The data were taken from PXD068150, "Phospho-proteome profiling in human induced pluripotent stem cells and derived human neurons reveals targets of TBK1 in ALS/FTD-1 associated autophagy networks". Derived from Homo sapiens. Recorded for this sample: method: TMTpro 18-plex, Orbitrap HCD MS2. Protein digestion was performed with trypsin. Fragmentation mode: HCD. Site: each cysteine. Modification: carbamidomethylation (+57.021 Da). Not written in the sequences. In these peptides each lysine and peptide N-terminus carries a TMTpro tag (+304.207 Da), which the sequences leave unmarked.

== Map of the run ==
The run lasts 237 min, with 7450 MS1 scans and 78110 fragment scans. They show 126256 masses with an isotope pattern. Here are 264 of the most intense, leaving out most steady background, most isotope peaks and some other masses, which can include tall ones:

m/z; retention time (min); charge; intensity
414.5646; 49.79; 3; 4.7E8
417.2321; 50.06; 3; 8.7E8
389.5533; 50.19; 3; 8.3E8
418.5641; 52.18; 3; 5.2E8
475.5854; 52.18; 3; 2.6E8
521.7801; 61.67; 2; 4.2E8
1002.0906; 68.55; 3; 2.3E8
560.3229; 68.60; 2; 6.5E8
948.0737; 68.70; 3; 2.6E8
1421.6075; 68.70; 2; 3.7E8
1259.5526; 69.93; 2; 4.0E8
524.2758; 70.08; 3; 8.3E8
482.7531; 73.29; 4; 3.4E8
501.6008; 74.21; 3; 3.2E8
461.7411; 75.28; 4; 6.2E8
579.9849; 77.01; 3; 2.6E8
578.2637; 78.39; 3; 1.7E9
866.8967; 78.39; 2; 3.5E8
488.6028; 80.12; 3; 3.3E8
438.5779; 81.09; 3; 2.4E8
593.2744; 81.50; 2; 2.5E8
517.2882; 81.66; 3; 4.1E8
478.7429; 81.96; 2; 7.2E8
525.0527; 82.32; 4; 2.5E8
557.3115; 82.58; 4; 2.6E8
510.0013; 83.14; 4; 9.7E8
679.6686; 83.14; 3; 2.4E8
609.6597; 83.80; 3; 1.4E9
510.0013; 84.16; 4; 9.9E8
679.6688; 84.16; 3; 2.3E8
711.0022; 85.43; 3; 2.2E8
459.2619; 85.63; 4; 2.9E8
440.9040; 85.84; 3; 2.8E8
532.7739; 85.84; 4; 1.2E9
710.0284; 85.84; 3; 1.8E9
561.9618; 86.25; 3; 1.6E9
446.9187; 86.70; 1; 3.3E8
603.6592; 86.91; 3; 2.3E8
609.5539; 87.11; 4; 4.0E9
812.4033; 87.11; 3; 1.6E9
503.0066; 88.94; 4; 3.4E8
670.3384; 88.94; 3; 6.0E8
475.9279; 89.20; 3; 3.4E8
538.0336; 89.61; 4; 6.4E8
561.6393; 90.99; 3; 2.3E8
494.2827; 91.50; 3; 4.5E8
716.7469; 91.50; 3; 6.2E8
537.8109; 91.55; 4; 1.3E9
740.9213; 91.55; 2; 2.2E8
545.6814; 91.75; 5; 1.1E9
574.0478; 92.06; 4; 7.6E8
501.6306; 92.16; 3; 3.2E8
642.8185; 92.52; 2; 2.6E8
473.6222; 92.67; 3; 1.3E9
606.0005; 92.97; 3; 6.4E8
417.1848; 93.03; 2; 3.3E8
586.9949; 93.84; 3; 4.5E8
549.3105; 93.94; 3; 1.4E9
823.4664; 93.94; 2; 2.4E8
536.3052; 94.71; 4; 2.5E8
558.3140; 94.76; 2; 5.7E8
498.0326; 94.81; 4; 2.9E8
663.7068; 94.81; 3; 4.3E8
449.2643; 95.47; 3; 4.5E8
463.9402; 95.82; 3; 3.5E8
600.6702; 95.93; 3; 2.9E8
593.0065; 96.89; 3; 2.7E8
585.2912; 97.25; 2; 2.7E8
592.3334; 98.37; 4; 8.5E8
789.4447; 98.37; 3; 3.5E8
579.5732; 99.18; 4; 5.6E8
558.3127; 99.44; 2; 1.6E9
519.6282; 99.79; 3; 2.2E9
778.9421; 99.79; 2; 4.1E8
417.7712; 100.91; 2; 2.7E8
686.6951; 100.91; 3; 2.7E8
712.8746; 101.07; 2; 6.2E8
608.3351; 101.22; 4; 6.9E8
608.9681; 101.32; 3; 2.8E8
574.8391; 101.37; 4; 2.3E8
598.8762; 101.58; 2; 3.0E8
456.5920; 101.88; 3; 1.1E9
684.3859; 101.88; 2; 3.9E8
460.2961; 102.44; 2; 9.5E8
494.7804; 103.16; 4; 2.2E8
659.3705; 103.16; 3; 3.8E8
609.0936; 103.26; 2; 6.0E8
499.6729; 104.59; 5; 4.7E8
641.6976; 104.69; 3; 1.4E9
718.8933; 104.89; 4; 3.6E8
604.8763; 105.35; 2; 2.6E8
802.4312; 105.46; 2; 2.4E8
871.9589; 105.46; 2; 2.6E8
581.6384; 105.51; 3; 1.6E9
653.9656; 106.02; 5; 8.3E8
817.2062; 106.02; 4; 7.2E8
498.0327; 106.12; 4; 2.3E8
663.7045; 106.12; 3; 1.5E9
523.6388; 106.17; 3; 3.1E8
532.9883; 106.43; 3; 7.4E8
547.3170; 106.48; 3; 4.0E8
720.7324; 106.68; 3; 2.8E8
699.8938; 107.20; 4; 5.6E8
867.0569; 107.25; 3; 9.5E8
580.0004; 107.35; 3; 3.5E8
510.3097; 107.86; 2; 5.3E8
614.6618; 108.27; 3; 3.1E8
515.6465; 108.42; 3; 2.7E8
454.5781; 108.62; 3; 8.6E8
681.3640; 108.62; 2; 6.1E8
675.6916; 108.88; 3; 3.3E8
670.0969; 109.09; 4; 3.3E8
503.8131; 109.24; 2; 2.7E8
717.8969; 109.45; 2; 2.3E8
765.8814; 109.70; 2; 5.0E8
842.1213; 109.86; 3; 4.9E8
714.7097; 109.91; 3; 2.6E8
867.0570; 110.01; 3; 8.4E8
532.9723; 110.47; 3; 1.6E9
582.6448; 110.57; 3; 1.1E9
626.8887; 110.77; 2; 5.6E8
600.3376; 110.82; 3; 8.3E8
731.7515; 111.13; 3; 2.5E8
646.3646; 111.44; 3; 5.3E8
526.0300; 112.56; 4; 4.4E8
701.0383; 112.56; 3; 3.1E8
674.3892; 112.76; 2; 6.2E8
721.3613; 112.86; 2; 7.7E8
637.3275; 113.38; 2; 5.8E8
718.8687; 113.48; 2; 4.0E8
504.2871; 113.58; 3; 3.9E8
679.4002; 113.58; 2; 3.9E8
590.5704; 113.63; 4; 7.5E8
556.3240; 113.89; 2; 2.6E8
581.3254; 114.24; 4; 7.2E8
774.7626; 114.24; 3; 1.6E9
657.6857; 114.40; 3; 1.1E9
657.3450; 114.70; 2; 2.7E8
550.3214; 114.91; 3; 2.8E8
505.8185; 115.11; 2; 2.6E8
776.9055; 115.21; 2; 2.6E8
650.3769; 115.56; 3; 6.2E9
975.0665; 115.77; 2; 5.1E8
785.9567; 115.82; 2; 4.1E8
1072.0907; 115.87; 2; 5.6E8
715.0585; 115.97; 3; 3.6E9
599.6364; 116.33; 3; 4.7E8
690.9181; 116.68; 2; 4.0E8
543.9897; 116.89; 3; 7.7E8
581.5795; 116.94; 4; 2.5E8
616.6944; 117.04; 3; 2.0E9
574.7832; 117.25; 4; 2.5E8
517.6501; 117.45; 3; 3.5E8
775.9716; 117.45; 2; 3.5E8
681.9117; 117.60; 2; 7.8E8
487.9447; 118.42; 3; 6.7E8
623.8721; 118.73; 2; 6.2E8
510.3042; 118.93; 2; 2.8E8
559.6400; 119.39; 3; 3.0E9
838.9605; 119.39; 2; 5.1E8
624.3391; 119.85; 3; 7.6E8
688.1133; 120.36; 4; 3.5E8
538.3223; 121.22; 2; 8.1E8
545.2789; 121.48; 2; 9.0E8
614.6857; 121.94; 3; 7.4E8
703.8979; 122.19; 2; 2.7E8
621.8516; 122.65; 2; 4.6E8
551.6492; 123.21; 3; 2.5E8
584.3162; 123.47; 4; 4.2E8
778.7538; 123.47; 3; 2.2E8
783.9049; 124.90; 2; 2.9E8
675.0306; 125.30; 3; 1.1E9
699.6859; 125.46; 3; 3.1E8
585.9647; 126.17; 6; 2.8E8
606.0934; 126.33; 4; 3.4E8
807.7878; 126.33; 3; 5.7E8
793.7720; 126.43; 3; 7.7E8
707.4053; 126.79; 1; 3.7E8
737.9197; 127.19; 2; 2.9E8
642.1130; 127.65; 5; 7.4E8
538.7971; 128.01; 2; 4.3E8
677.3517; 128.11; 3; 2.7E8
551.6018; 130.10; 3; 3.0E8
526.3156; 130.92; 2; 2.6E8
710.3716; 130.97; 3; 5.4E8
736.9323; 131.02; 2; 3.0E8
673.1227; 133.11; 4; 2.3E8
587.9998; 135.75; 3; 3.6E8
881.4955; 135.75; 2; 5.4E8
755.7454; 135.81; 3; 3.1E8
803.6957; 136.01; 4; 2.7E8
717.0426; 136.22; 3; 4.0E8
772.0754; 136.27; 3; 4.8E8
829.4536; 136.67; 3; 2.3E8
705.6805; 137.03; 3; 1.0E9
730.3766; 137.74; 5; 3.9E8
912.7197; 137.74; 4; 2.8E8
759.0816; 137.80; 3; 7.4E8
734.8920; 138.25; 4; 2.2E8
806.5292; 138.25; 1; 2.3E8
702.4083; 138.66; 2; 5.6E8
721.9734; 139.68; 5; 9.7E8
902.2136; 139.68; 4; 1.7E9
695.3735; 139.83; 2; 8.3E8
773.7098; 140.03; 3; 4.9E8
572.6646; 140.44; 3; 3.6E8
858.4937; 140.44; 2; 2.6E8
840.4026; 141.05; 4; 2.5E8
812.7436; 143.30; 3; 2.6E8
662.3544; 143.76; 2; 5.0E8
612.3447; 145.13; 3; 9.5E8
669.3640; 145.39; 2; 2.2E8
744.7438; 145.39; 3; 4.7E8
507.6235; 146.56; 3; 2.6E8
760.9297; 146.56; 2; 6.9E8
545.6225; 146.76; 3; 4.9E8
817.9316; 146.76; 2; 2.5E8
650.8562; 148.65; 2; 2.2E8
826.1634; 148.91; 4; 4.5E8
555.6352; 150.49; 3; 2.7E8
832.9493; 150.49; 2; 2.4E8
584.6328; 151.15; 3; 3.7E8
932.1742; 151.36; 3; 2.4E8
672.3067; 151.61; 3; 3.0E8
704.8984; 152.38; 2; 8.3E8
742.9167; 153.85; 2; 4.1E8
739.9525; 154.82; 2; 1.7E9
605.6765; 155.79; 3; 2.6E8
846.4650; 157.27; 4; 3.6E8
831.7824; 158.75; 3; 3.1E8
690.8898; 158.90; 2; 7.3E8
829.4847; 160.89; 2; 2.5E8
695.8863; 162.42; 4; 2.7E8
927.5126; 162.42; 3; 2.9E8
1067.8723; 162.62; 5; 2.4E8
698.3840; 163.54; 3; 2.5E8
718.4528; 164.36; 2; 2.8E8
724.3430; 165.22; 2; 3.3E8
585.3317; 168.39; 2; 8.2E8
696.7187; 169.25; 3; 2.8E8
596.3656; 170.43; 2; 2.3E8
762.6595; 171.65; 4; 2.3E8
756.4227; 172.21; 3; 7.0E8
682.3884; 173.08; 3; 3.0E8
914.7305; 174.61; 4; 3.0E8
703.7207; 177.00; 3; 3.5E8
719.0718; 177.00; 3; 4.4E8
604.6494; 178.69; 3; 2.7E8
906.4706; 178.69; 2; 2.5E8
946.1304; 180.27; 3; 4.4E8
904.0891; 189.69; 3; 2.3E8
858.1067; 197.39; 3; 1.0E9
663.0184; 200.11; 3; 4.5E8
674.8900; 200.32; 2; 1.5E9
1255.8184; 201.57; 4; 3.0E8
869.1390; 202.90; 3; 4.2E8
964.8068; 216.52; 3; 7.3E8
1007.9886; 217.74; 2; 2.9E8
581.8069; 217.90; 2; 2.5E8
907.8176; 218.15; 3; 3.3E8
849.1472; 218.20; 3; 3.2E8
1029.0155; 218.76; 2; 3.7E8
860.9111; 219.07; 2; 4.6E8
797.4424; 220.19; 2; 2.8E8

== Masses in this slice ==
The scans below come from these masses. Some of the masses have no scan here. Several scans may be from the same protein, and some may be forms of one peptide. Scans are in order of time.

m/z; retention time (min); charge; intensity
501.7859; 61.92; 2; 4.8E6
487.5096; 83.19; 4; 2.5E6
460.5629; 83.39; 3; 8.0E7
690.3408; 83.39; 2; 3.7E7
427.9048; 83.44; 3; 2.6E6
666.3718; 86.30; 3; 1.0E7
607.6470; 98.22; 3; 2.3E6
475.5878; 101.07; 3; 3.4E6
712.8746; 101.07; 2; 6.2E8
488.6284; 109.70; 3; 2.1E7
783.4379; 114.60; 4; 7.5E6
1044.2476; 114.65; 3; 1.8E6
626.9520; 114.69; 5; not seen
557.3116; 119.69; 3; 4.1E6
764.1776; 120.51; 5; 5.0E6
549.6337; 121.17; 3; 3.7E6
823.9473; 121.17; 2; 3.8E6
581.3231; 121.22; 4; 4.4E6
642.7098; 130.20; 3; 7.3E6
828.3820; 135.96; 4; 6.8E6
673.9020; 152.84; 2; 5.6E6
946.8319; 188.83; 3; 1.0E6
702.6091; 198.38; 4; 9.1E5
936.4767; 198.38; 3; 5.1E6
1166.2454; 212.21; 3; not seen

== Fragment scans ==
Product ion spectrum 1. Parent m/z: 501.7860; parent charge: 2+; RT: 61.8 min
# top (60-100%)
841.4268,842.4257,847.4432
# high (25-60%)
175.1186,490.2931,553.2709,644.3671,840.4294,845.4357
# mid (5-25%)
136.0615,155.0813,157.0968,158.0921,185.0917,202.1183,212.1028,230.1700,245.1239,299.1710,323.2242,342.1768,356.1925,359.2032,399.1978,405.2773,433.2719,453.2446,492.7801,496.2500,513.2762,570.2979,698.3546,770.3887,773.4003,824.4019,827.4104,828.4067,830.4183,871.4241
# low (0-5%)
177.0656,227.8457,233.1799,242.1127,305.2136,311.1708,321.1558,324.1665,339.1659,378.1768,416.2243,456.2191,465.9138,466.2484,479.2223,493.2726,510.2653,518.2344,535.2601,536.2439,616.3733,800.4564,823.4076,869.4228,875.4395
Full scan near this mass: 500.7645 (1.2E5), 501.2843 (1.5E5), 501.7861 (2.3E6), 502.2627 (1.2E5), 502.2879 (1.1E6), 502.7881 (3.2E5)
Marked peaks: {"175.12": "y1", "359.20": "y3", "416.22": "y4", "513.28": "y5", "570.30": "y6", "433.27": "b1", "490.29": "b2", "644.37": "b4", "158.09": "y1-NH3", "245.12": "y2-NH3", "342.18": "y3-NH3", "399.20": "y4-NH3", "496.25": "y5-NH3", "553.27": "y6-NH3", "405.28": "a1", "616.37": "a4", "492.78": "precursor-H2O++", "493.27": "precursor-NH3++", "212.10": "internal GPG", "242.11": "internal GPS", "339.17": "internal PGPS", "305.21": "intact tag"}
Top hit: QGPGPSR - 99%

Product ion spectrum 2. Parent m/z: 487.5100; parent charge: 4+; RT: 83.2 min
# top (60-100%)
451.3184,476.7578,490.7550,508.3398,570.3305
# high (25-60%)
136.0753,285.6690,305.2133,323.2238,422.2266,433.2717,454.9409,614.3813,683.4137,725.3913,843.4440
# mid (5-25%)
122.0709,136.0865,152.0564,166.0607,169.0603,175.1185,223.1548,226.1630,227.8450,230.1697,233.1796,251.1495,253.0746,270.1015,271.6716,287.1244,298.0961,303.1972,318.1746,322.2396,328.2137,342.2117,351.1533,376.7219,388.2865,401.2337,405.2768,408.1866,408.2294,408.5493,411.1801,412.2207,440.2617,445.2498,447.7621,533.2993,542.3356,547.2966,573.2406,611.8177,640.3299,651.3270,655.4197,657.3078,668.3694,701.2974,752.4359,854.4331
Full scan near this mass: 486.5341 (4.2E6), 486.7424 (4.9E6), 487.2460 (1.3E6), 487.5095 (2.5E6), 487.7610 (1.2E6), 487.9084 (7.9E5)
Marked peaks: {"451.32": "y1", "226.16": "y1++", "508.34": "y2", "668.37": "y3", "725.39": "y4", "854.43": "y5", "433.27": "b1", "570.33": "b2", "285.67": "b2++", "683.41": "b3", "342.21": "b3++", "843.44": "b4", "422.23": "b4++", "490.76": "b5++", "547.30": "b6++", "611.82": "b7++", "640.33": "b8++", "405.28": "a1", "542.34": "a2", "655.42": "a3", "223.15": "internal HI-CO", "251.15": "internal HI", "270.10": "internal CH-CO", "298.10": "internal CH", "411.18": "internal HIC", "305.21": "intact tag"}
Top hit: QHICHIEGCGK - 99%

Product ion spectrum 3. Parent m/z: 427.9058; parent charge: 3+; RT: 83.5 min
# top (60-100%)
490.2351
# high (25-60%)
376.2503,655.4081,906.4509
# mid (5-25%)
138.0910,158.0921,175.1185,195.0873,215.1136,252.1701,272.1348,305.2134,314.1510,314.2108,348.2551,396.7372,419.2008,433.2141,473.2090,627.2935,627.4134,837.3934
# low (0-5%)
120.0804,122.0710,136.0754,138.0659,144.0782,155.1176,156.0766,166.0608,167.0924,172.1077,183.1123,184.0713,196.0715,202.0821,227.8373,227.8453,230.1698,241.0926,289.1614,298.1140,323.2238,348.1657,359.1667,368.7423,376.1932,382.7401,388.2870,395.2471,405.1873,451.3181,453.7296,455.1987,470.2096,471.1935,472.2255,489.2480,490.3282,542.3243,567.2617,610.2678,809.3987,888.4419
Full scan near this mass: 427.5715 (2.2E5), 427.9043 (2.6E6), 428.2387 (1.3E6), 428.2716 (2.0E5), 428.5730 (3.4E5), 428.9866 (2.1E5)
Marked peaks: {"175.12": "y1", "289.16": "y3", "376.19": "y4", "433.21": "y5", "490.24": "y6", "627.29": "y7", "314.15": "y7++", "809.40": "y9", "906.45": "y10", "453.73": "y10++", "376.25": "b1", "542.32": "b3", "655.41": "b4", "396.74": "b5++", "158.09": "y1-NH3", "215.11": "y2-NH3", "272.13": "y3-NH3", "359.17": "y4-NH3", "472.23": "y6-H2O", "473.21": "y6-NH3", "610.27": "y7-NH3", "888.44": "y10-H2O", "348.26": "a1", "627.41": "a4", "155.12": "internal S[-18.0106]I-CO", "167.09": "internal HG-CO", "183.11": "internal S[-18.0106]I", "184.07": "internal GGS-H2O", "195.09": "internal HG", "202.08": "internal GGS", "305.21": "intact tag"}
Top hit: APS[-18.0106]IHGGSGGR - 90%

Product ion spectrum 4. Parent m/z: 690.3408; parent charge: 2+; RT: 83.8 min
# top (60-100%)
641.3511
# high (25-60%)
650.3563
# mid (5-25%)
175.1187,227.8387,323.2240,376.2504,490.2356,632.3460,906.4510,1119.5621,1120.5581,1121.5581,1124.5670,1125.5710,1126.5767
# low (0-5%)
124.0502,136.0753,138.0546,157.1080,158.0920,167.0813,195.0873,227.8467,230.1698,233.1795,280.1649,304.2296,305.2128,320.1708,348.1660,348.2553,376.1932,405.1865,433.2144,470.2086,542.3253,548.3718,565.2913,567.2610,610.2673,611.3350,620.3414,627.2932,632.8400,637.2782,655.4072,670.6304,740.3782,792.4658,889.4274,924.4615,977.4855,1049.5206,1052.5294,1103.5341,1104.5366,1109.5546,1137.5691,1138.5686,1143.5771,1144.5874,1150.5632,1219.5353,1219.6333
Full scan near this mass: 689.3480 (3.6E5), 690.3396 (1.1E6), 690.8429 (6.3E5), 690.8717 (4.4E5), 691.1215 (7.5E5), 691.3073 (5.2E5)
Compared with scan 3, this peptide measures about 97.97 Da heavier. Recurring here: that scan's b1, y1, y4, y5, y6 and y7.
Marked peaks: {"175.12": "y1", "376.19": "y4", "433.21": "y5", "490.24": "y6", "627.29": "y7", "740.38": "y8", "376.25": "b1", "157.11": "y1-H2O", "158.09": "y1-NH3", "610.27": "y7-NH3", "906.45": "y10-H3PO4", "542.33": "b3-H3PO4", "655.41": "b4-H3PO4", "792.47": "b5-H3PO4", "348.26": "a1", "641.35": "precursor-H3PO4++", "195.09": "internal HG", "305.21": "intact tag"}
Top hit: APS[+79.9663]IHGGSGGR - 99%

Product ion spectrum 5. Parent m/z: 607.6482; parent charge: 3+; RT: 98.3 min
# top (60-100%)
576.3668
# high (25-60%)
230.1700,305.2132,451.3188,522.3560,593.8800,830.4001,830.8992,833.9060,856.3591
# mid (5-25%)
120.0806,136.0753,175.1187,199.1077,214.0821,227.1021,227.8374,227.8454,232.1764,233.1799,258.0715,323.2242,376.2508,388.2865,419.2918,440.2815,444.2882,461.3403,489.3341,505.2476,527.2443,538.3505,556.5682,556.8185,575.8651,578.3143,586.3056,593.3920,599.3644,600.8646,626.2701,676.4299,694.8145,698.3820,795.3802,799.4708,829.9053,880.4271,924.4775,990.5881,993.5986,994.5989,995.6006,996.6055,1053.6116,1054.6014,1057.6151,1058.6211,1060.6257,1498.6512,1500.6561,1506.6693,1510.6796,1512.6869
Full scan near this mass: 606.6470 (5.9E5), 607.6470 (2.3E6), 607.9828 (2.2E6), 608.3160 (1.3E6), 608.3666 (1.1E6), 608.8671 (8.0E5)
Marked peaks: {"451.32": "y1", "538.35": "y2", "698.38": "y3", "924.48": "y5", "880.43": "b4-NH3", "120.08": "F immonium", "305.21": "intact tag"}
Top hit: RFECPECSK - 90%

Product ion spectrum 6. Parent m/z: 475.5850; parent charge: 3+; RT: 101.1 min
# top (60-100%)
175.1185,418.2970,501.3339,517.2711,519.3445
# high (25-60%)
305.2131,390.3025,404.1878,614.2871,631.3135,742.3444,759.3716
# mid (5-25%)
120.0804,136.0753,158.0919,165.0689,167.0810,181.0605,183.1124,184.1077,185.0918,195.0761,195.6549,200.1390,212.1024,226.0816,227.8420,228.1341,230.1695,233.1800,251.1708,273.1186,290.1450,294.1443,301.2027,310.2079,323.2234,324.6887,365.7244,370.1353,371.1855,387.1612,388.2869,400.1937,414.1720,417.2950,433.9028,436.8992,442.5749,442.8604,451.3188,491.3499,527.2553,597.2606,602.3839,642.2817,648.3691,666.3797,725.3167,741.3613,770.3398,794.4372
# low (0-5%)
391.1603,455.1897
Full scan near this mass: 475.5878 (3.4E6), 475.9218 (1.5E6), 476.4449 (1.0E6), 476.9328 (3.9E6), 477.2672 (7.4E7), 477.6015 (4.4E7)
Marked peaks: {"175.12": "y1", "290.15": "y2", "404.19": "y3", "517.27": "y4", "631.31": "y5", "759.37": "y6", "418.30": "b1", "519.34": "b2", "666.38": "b3", "794.44": "b4", "158.09": "y1-NH3", "273.12": "y2-NH3", "387.16": "y3-NH3", "614.29": "y5-NH3", "741.36": "y6-H2O", "742.34": "y6-NH3", "371.19": "y6-H2O++", "501.33": "b2-H2O", "602.38": "b3-CH4SO", "648.37": "b3-H2O", "390.30": "a1", "491.35": "a2", "200.14": "internal NL-CO", "228.13": "internal NL", "305.21": "intact tag"}
Top hit: LTM[+15.9949]QNLNDR - 65%; or ITM[+15.9949]QNLNDR - 25%
Leucine and isoleucine cannot be told apart here.

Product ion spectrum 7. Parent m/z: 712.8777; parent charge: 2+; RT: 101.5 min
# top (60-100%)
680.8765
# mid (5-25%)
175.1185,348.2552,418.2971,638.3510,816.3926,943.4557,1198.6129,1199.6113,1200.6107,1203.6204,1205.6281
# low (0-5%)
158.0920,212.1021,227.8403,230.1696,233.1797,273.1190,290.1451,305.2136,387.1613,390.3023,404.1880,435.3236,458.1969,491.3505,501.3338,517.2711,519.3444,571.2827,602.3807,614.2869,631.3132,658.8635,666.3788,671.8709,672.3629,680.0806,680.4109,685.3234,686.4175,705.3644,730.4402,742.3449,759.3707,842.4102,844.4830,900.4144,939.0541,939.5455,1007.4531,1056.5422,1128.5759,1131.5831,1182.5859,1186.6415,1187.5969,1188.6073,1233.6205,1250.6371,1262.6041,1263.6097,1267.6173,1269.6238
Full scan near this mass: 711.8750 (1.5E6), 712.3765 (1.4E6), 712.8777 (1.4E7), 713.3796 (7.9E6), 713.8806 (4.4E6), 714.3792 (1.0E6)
Marked peaks: {"175.12": "y1", "290.15": "y2", "404.19": "y3", "517.27": "y4", "631.31": "y5", "759.37": "y6", "1007.45": "y8", "418.30": "b1", "519.34": "b2", "666.38": "b3", "1250.64": "b8", "158.09": "y1-NH3", "273.12": "y2-NH3", "387.16": "y3-NH3", "614.29": "y5-NH3", "742.34": "y6-NH3", "842.41": "y7-CH4SO", "943.46": "y8-CH4SO", "501.33": "b2-H2O", "602.38": "b3-CH4SO", "730.44": "b4-CH4SO", "844.48": "b5-CH4SO", "1186.64": "b8-CH4SO", "390.30": "a1", "491.35": "a2", "680.88": "precursor-CH4SO++", "305.21": "intact tag"}
Top hit: LTM[+15.9949]QNLNDR - 70%; or ITM[+15.9949]QNLNDR - 25%
Leucine and isoleucine cannot be told apart here.

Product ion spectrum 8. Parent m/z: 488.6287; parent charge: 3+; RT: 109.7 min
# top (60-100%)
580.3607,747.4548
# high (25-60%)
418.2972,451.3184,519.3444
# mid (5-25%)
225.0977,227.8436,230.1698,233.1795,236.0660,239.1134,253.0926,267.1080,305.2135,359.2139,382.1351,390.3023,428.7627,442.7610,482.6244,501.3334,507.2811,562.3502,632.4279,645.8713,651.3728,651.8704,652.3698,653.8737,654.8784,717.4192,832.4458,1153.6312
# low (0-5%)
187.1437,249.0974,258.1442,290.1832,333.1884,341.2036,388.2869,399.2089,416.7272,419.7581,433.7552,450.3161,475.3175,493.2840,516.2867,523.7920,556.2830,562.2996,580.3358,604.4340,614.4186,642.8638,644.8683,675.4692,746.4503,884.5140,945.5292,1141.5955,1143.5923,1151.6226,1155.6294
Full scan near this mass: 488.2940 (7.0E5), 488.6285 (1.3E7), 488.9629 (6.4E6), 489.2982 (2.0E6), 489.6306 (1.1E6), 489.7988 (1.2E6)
Marked peaks: {"451.32": "y1", "580.36": "y2", "717.42": "y3", "359.21": "y3++", "832.45": "y4", "416.73": "y4++", "945.53": "y5", "523.79": "y6++", "418.30": "b1", "519.34": "b2", "632.43": "b3", "747.45": "b4", "884.51": "b5", "442.76": "b5++", "507.28": "b6++", "562.35": "y2-H2O", "501.33": "b2-H2O", "614.42": "b3-H2O", "433.76": "b5-H2O++", "390.30": "a1", "604.43": "a3", "482.62": "precursor-H2O+++", "225.10": "internal DH-CO", "239.11": "internal HE-CO", "249.10": "internal HE-H2O", "253.09": "internal DH", "267.11": "internal HE", "382.14": "internal DHE", "305.21": "intact tag"}
Top hit: LTLDHEK - 99%

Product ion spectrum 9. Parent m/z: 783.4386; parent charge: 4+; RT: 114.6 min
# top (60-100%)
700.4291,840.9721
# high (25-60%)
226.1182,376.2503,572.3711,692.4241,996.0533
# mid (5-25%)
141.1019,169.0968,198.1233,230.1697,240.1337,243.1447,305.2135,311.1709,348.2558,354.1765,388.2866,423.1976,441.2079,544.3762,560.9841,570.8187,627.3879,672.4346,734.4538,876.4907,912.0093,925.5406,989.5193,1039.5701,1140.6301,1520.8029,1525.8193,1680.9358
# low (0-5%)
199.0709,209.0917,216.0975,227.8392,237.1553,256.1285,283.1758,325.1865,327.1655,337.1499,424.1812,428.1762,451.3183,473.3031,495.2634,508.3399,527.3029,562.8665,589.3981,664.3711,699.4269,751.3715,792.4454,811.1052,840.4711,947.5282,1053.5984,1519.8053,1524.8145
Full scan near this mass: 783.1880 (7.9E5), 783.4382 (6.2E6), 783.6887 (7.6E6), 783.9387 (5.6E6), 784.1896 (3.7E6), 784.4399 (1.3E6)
Marked peaks: {"451.32": "y1", "508.34": "y2", "692.42": "y4", "562.87": "y5++", "627.39": "y6++", "792.45": "y10++", "1680.94": "y11", "840.97": "y11++", "560.98": "y11+++", "876.49": "y12++", "912.01": "y13++", "947.53": "y14++", "996.05": "y15++", "664.37": "y15+++", "1039.57": "y16++", "811.11": "y19+++", "376.25": "b1", "473.30": "b2", "572.37": "b3", "700.43": "b4", "925.54": "b6", "1053.60": "b7", "1140.63": "b8", "348.26": "a1", "544.38": "a3", "672.43": "a4", "141.10": "internal PA-CO", "169.10": "internal PA", "198.12": "internal QP-CO", "216.10": "internal QS", "226.12": "internal QP", "240.13": "internal PAA", "256.13": "internal SPA", "311.17": "internal PAAA", "325.19": "internal PVQ", "327.17": "internal SPAA", "354.18": "internal QPQ", "428.18": "internal PGGTD", "441.21": "internal PQQS", "305.21": "intact tag"}
Top hit: APVQPQQSPAAAPGGTDEKPSGK - 99%

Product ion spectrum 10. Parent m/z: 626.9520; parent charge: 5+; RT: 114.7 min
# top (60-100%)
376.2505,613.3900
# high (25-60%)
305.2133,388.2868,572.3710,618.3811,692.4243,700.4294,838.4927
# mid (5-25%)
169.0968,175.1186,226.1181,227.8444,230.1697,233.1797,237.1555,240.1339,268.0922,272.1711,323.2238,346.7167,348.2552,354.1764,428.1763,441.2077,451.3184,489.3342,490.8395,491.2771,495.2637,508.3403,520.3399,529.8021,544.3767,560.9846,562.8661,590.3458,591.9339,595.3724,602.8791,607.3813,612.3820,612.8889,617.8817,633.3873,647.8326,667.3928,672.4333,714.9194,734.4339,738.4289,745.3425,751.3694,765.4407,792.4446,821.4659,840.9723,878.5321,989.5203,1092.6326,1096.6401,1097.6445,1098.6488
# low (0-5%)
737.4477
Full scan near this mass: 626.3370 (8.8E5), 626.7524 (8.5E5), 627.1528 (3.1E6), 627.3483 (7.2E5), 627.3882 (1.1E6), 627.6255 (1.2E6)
Same neutral mass as scan 9, at another charge and at about the same time. Recurring here: that scan's b4, y1, y2, y4, y5++, y10++, y11++ and y11+++.
Marked peaks: {"451.32": "y1", "508.34": "y2", "595.37": "y3", "692.42": "y4", "346.72": "y4++", "562.87": "y5++", "792.44": "y10++", "840.97": "y11++", "560.98": "y11+++", "376.25": "b1", "572.37": "b3", "700.43": "b4", "618.38": "y6-H2O++", "348.26": "a1", "544.38": "a3", "672.43": "a4", "226.12": "internal APG", "240.13": "internal PAA", "354.18": "internal QPQ", "428.18": "internal PGGTD", "441.21": "internal PQQS", "305.21": "intact tag"}
Top hit: APVQPQQSPAAAPGGTDEKPSGK - 90%

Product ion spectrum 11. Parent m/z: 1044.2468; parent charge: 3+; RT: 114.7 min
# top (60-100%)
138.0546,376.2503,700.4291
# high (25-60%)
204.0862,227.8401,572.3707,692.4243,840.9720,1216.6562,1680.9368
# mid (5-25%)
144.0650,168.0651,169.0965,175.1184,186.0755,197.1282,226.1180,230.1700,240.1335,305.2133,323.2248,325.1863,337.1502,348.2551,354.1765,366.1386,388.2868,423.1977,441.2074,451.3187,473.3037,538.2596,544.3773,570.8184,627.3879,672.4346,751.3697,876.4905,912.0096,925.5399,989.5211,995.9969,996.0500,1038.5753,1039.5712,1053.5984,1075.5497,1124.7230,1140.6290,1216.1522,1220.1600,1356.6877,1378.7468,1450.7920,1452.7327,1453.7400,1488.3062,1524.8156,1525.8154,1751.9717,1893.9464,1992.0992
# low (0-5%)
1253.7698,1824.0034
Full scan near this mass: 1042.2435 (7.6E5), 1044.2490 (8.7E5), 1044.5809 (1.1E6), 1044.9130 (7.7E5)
The same neutral mass as scan 10, at another charge and at about the same time. Recurring here: that scan's b1, b3, b4, y1, y4 and y11++.
Marked peaks: {"451.32": "y1", "692.42": "y4", "1124.72": "y5", "1253.77": "y6", "627.39": "y6++", "1680.94": "y11", "840.97": "y11++", "1751.97": "y12", "876.49": "y12++", "912.01": "y13++", "996.05": "y15++", "1039.57": "y16++", "1216.15": "y19++", "376.25": "b1", "473.30": "b2", "572.37": "b3", "700.43": "b4", "925.54": "b6", "1053.60": "b7", "1140.63": "b8", "1450.79": "b12", "1220.16": "b19++", "348.26": "a1", "544.38": "a3", "672.43": "a4", "1038.58": "precursor-NH3+++", "169.10": "internal PA", "197.13": "internal PV", "226.12": "internal QP", "240.13": "internal PAA", "325.19": "internal PVQ", "354.18": "internal QPQ", "441.21": "internal PQQS", "538.26": "internal PQQSP", "305.21": "intact tag"}
Top hit: APVQPQQSPAAAPGGTDEKPSGK - 99%

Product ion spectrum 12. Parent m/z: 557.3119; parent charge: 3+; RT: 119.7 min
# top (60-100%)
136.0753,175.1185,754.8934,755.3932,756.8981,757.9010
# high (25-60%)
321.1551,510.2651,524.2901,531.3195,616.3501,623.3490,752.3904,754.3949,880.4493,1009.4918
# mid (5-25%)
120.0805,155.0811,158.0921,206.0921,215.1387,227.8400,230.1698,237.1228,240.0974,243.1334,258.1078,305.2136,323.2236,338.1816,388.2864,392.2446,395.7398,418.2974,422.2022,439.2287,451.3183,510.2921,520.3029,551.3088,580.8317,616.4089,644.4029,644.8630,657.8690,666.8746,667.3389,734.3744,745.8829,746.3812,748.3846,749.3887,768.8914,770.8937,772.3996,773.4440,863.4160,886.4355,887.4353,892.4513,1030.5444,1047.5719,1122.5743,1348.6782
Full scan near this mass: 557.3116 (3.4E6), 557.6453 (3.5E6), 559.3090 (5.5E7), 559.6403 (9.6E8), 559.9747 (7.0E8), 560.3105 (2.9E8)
Marked peaks: {"175.12": "y1", "338.18": "y2", "439.23": "y3", "510.27": "y4", "623.35": "y5", "752.39": "y6", "880.45": "y7", "1009.49": "y8", "1122.57": "y9", "392.24": "b1", "395.74": "b4++", "1047.57": "b6", "524.29": "b6++", "580.83": "b7++", "616.35": "b8++", "666.87": "b9++", "158.09": "y1-NH3", "321.16": "y2-NH3", "422.20": "y3-NH3", "734.37": "y6-H2O", "863.42": "y7-NH3", "531.32": "b2-NH3", "644.40": "b3-NH3", "773.44": "b4-NH3", "1030.54": "b6-NH3", "657.87": "b9-H2O++", "551.31": "precursor-H2O+++", "215.14": "internal LE-CO", "240.10": "internal EQ-H2O", "243.13": "internal LE", "258.11": "internal EQ", "136.08": "Y immonium", "305.21": "intact tag"}
Top hit: SRLEQEIATYR - 99%

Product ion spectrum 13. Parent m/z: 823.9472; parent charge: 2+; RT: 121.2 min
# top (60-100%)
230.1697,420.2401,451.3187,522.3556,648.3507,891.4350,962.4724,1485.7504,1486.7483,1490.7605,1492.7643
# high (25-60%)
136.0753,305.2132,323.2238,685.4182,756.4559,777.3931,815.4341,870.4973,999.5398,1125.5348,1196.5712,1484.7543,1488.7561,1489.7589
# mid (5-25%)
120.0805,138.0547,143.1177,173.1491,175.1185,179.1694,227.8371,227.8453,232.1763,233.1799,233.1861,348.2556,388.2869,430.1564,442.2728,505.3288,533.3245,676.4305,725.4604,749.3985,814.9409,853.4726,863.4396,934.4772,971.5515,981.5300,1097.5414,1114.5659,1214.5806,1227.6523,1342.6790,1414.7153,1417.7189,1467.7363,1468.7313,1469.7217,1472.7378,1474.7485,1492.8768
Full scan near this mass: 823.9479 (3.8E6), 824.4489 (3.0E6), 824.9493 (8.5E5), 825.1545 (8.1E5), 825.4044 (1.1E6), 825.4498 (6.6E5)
Marked peaks: {"451.32": "y1", "522.36": "y2", "685.42": "y3", "756.46": "y4", "870.50": "y5", "999.54": "y6", "1114.57": "y7", "1227.65": "y8", "420.24": "b1", "533.32": "b2", "648.35": "b3", "777.39": "b4", "891.44": "b5", "962.47": "b6", "1125.53": "b7", "1196.57": "b8", "853.47": "y5-NH3", "981.53": "y6-H2O", "1097.54": "y7-NH3", "505.33": "a2", "749.40": "a4", "863.44": "a5", "934.48": "a6", "814.94": "precursor-H2O++", "815.43": "precursor-NH3++", "430.16": "internal DENA", "136.08": "Y immonium", "305.21": "intact tag"}
Top hit: DIDENAYAK - 99%

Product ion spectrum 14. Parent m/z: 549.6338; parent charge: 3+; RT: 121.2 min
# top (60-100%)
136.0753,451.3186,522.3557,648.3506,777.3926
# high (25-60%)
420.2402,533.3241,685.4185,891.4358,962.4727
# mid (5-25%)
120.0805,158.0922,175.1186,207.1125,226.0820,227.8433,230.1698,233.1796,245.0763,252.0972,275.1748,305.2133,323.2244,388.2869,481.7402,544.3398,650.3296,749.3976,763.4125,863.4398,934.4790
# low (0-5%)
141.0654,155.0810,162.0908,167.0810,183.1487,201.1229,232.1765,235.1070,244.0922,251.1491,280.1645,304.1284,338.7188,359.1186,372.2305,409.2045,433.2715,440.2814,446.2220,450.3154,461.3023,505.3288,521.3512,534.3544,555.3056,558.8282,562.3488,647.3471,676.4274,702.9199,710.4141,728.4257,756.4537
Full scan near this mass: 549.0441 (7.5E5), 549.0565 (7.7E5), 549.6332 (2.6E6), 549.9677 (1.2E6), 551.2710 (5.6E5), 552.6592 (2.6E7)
The same neutral mass as scan 13, at another charge and at about the same time. Recurring here: scan 13's b3, b4, b5, b6, y1, y2, y3 and y4.
Marked peaks: {"451.32": "y1", "522.36": "y2", "685.42": "y3", "756.45": "y4", "420.24": "b1", "533.32": "b2", "648.35": "b3", "777.39": "b4", "891.44": "b5", "962.47": "b6", "505.33": "a2", "749.40": "a4", "863.44": "a5", "934.48": "a6", "207.11": "internal AY-CO", "226.08": "internal EN-H2O", "235.11": "internal AY", "244.09": "internal EN", "245.08": "internal DE", "359.12": "internal DEN", "136.08": "Y immonium", "305.21": "intact tag"}
Top hit: DIDENAYAK - 99%

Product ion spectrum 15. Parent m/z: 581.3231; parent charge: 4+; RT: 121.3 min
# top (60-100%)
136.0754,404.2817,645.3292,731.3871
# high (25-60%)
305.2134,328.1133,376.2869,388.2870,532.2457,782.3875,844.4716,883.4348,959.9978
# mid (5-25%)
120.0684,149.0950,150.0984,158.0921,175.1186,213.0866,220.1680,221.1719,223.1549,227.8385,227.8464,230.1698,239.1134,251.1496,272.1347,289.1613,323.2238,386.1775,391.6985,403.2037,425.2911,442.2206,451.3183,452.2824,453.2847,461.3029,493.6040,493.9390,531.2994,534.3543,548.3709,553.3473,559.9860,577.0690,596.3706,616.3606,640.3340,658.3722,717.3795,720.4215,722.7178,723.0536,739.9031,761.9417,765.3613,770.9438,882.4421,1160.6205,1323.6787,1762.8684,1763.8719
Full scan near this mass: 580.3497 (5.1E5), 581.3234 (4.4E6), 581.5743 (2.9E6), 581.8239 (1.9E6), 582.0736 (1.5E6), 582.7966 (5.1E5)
Marked peaks: {"175.12": "y1", "289.16": "y2", "403.20": "y3", "532.25": "y4", "645.33": "y5", "782.39": "y6", "391.70": "y6++", "883.43": "y7", "442.22": "y7++", "658.37": "y8++", "739.90": "y9++", "493.60": "y9+++", "531.30": "y10+++", "960.00": "y13++", "640.33": "y13+++", "404.28": "b1", "616.36": "b3", "731.39": "b4", "844.47": "b5", "720.42": "b7++", "770.94": "b8++", "559.99": "b9+++", "158.09": "y1-NH3", "272.13": "y2-NH3", "386.18": "y3-NH3", "765.36": "y6-NH3", "761.94": "b8-H2O++", "376.29": "a1", "577.07": "precursor-NH3++++", "213.09": "internal PD", "223.15": "internal HL-CO", "239.11": "internal TH", "251.15": "internal HL", "328.11": "internal PDD", "534.35": "internal KT", "596.37": "internal YK", "136.08": "Y immonium", "305.21": "intact tag", "493.94": "y9+++ 13C"}
Top hit: VPDDIYKTHLENNR - 99%

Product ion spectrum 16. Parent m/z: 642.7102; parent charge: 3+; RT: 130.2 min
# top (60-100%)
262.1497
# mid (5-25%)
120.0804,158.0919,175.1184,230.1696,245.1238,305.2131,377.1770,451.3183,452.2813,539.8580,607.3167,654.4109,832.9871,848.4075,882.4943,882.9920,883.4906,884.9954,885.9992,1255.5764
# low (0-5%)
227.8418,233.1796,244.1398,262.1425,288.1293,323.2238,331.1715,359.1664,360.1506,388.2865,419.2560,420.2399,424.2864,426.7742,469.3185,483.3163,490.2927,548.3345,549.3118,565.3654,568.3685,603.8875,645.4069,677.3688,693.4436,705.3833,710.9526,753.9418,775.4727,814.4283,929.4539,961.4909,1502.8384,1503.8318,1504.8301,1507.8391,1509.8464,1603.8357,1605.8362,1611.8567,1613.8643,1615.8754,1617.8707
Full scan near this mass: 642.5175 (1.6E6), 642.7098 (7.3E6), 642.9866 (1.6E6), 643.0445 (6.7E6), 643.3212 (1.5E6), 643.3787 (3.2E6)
Marked peaks: {"175.12": "y1", "262.15": "y2", "377.18": "y3", "848.41": "y8", "961.49": "y9", "753.94": "y11++", "420.24": "b1", "426.77": "b2++", "483.32": "b3++", "539.86": "b4++", "568.37": "b5++", "603.89": "b6++", "654.41": "b7++", "710.95": "b8++", "775.47": "b9++", "832.99": "b10++", "158.09": "y1-NH3", "244.14": "y2-H2O", "245.12": "y2-NH3", "359.17": "y3-H2O", "360.15": "y3-NH3", "645.41": "b7-H2O++", "305.21": "intact tag"}
Top hit: DKILGATIEN[+0.9840]SR - 99%

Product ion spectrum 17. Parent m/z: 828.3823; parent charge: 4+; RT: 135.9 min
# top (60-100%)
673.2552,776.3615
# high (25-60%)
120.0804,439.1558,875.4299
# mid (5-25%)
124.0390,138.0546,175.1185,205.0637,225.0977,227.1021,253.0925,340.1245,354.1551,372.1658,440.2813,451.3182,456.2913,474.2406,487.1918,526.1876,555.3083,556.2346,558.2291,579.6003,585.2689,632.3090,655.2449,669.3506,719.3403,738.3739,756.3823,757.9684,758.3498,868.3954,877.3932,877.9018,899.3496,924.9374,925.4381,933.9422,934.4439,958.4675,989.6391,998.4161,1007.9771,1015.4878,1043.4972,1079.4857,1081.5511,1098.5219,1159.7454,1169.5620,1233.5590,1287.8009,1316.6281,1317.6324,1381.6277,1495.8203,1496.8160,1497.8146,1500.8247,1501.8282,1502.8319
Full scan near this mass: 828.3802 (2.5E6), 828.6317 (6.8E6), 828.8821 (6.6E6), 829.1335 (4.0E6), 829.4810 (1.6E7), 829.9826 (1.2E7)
Marked peaks: {"175.12": "y1", "474.24": "y4", "632.31": "y6", "719.34": "y7", "776.36": "y8", "875.43": "y9", "1079.49": "y11", "877.39": "b13++", "933.94": "b14++", "758.35": "y8-H2O", "958.47": "y10-CH4SO", "1015.49": "y11-CH4SO", "1233.56": "y13-CH4SO", "868.40": "b13-H2O++", "924.94": "b14-H2O++", "340.12": "internal SHD", "439.16": "internal HDAD", "120.08": "F immonium", "877.90": "b13++ 13C", "925.44": "b14-H2O++ 13C", "934.44": "b14++ 13C"}
Top hit: FSHDADPEVSYNSIFAM[+15.9949]GM[+15.9949]VGSGTNNAR - 90%

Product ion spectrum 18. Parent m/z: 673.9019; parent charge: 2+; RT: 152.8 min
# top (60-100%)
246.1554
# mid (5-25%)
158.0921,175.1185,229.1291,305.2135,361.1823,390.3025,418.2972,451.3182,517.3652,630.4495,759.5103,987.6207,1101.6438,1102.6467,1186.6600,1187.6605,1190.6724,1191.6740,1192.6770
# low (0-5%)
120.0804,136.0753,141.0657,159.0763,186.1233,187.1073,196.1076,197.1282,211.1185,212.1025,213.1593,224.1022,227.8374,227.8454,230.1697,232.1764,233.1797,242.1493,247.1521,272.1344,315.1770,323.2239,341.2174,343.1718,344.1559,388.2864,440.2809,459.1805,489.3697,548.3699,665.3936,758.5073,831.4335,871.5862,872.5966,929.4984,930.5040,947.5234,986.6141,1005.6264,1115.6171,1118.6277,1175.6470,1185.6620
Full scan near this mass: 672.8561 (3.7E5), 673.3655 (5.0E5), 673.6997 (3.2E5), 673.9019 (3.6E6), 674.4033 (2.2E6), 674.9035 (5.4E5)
Marked peaks: {"175.12": "y1", "246.16": "y2", "361.18": "y3", "929.50": "y8", "418.30": "b1", "517.37": "b2", "630.45": "b3", "758.51": "b4", "871.59": "b5", "986.61": "b6", "1101.64": "b7", "158.09": "y1-NH3", "229.13": "y2-NH3", "343.17": "y3-H2O", "344.16": "y3-NH3", "459.18": "y4-NH3", "390.30": "a1", "489.37": "a2", "213.16": "internal VL", "242.15": "internal LQ", "341.22": "internal VLQ", "305.21": "intact tag"}
Top hit: IVLQIDN[+0.9840]AR - 99%

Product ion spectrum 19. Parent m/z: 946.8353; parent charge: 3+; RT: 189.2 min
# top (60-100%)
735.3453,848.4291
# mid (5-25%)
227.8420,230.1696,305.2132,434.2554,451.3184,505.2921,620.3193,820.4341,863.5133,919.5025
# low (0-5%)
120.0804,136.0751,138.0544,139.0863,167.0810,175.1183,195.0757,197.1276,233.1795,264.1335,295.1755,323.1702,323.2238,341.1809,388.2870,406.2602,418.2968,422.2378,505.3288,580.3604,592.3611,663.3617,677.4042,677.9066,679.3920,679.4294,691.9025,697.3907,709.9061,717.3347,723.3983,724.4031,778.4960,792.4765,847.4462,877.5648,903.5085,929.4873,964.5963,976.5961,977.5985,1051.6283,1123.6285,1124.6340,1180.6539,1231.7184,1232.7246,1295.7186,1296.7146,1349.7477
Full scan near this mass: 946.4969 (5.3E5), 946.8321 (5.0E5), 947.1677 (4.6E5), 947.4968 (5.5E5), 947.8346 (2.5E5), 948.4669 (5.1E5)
Marked peaks: {"451.32": "y1", "580.36": "y2", "679.43": "y3", "778.50": "y4", "877.56": "y5", "964.60": "y6", "1051.63": "y7", "1295.72": "y9", "418.30": "b1", "505.33": "b2", "592.36": "b3", "679.39": "b4", "792.48": "b5", "863.51": "b6", "976.60": "b7", "1123.63": "b8", "1180.65": "b9", "1231.72": "y9-CH4SO", "305.21": "intact tag", "977.60": "b7 13C", "1124.63": "b8 13C", "1232.72": "y9-CH4SO 13C"}
Top hit: ISSSLAIM[+15.9949]GVS[+79.9663]PPM[+15.9949]SSVVVEK - 90%

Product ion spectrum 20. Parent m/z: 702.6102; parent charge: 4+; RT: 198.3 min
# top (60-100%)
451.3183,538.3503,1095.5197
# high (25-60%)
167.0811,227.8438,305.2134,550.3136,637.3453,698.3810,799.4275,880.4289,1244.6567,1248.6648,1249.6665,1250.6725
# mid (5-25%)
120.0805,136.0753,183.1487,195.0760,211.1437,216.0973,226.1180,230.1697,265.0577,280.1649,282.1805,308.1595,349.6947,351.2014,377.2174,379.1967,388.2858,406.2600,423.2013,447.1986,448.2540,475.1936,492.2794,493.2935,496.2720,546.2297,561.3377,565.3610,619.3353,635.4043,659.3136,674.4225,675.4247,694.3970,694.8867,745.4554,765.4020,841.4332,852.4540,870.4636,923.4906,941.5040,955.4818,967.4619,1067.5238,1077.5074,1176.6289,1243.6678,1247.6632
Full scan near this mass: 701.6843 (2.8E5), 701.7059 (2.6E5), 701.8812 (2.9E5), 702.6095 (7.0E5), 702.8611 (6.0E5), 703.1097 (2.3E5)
Marked peaks: {"451.32": "y1", "538.35": "y2", "698.38": "y3", "349.69": "y3++", "799.43": "y4", "870.46": "y5", "941.50": "y6", "406.26": "b1", "493.29": "b2", "550.31": "b3", "637.35": "b4", "765.40": "b5", "880.43": "b6", "967.46": "b7", "1095.52": "b8", "852.45": "y5-H2O", "923.49": "y6-H2O", "955.48": "y15-H2O++", "619.34": "b4-H2O", "1077.51": "b8-H2O", "1067.52": "a8", "183.15": "internal PL-CO", "211.14": "internal PL", "216.10": "internal SQ", "226.12": "internal QP", "265.06": "internal PS[+79.9663]", "282.18": "internal PLA", "475.19": "internal PS[+79.9663]PL", "546.23": "internal PS[+79.9663]PLA", "659.31": "internal PS[+79.9663]PLAL", "305.21": "intact tag"}
Top hit: TSGSQDSQPS[+79.9663]PLALLAATCSK - 99%

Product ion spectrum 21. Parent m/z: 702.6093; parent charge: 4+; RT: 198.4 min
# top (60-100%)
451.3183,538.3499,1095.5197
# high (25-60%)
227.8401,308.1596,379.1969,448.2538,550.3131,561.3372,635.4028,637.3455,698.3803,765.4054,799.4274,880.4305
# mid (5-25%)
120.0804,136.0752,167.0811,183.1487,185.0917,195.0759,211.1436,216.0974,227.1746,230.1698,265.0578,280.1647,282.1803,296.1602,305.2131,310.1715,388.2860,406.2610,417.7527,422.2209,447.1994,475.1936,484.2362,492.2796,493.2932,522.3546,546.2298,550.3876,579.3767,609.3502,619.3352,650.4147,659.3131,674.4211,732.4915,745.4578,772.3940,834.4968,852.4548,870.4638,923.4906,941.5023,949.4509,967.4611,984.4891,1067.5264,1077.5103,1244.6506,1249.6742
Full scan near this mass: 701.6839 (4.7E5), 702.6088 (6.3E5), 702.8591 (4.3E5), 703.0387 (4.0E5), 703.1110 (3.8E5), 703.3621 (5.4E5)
Same precursor as scan 20 and at about the same time. The peaks in common include that scan's b7, b8, y1, y2, y3, y4, y5 and y6.
Marked peaks: {"451.32": "y1", "538.35": "y2", "698.38": "y3", "799.43": "y4", "870.46": "y5", "941.50": "y6", "406.26": "b1", "493.29": "b2", "550.31": "b3", "637.35": "b4", "765.41": "b5", "880.43": "b6", "967.46": "b7", "1095.52": "b8", "852.45": "y5-H2O", "923.49": "y6-H2O", "619.34": "b4-H2O", "949.45": "b7-H2O", "1077.51": "b8-H2O", "609.35": "a4", "1067.53": "a8", "183.15": "internal PL-CO", "211.14": "internal PL", "216.10": "internal SQ", "227.17": "internal LL", "265.06": "internal PS[+79.9663]", "282.18": "internal PLA", "475.19": "internal PS[+79.9663]PL", "546.23": "internal PS[+79.9663]PLA", "659.31": "internal PS[+79.9663]PLAL", "305.21": "intact tag"}
Top hit: TSGSQDSQPS[+79.9663]PLALLAATCSK - 99%

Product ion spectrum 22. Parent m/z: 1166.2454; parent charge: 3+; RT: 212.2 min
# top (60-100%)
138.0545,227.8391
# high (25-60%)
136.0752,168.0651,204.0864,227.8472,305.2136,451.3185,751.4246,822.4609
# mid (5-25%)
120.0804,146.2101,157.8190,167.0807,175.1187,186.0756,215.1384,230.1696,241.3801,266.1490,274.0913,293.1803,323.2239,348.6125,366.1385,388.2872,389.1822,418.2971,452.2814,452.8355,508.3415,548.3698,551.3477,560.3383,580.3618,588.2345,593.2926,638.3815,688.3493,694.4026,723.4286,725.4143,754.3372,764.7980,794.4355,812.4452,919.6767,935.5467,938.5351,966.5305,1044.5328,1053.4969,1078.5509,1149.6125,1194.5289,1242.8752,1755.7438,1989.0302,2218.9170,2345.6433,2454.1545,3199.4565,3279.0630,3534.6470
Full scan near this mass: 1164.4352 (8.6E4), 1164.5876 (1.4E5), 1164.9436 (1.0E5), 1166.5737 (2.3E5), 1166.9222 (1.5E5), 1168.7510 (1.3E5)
Marked peaks: {"451.32": "y1", "580.36": "y2", "694.40": "y3", "751.42": "y4", "822.46": "y5", "935.55": "y6", "452.28": "b1", "551.35": "b2", "638.38": "b3", "725.41": "b4", "812.45": "b5", "1194.53": "b9", "794.44": "b5-H2O", "120.08": "F immonium", "136.08": "Y immonium", "305.21": "intact tag"}
Top hit: FVSSSS[+79.9663]SGAYGGGYGGVLTASDGLLAGNEK - 50%; or FVSSSSS[+79.9663]GAYGGGYGGVLTASDGLLAGNEK - 35%
Same sequence; the site is what is uncertain.

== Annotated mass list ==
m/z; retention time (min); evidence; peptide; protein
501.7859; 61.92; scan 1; QGPGPSR; KRT19 (or a close relative)
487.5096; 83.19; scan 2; QHICHIEGCGK; SP4
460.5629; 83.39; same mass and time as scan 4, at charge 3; APS[+79.9663]IHGGSGGR; KRT19 (or a close relative)
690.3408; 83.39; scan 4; APS[+79.9663]IHGGSGGR; KRT19 (or a close relative)
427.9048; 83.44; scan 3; APS[-18.0106]IHGGSGGR; KRT19 (or a close relative)
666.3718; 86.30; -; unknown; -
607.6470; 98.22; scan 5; RFECPECSK; SP4
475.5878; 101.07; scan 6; LTM[+15.9949]QNLNDR (I or L uncertain); KRT19 (or a close relative)
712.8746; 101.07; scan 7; LTM[+15.9949]QNLNDR (I or L uncertain); KRT19 (or a close relative)
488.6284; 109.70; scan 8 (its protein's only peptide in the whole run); LTLDHEK; MPHOSPH10 (rests on one peptide)
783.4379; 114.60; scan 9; APVQPQQSPAAAPGGTDEKPSGK; PSMD2
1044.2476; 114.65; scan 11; APVQPQQSPAAAPGGTDEKPSGK; PSMD2
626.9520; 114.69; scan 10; APVQPQQSPAAAPGGTDEKPSGK; PSMD2
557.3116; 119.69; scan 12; SRLEQEIATYR; KRT19 (or a close relative)
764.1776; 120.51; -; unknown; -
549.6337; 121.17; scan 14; DIDENAYAK; PSMD2
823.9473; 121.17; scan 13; DIDENAYAK; PSMD2
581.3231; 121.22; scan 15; VPDDIYKTHLENNR; PSMD2
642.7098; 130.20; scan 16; DKILGATIEN[+0.9840]SR; KRT19 (or a close relative)
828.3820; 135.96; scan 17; FSHDADPEVSYNSIFAM[+15.9949]GM[+15.9949]VGSGTNNAR; PSMD2
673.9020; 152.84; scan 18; IVLQIDN[+0.9840]AR; KRT19 (or a close relative)
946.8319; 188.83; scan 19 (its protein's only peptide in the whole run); ISSSLAIM[+15.9949]GVS[+79.9663]PPM[+15.9949]SSVVVEK; POC5 (rests on one peptide)
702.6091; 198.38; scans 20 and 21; TSGSQDSQPS[+79.9663]PLALLAATCSK; SP4
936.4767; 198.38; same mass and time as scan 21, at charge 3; TSGSQDSQPS[+79.9663]PLALLAATCSK; SP4
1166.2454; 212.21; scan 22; FVSSSS[+79.9663]SGAYGGGYGGVLTASDGLLAGNEK (site uncertain); KRT19 (or a close relative)

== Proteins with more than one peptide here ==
- Scans 1, 3, 4, 6, 7, 12, 16, 18 and 22: 7 peptides of Keratin, type I cytoskeletal 19 (KRT19, P08727). These scans cover residues 33-43, 52-90, 119-125, 139-159 and 371-381 of its 400 residues. 2 of the peptides could also come from a close relative.
- Scans 2, 5, 20 and 21: 3 peptides of Transcription factor Sp4 (SP4, Q02446). These scans cover residues 37-57, 646-656 and 706-714 of its 784 residues.
- Scans 9, 10, 11, 13, 14, 15 and 17: 4 peptides of 26S proteasome non-ATPase regulatory subunit 2 (PSMD2, Q13200). These scans cover residues 9-31, 220-228, 344-357 and 713-740 of its 908 residues.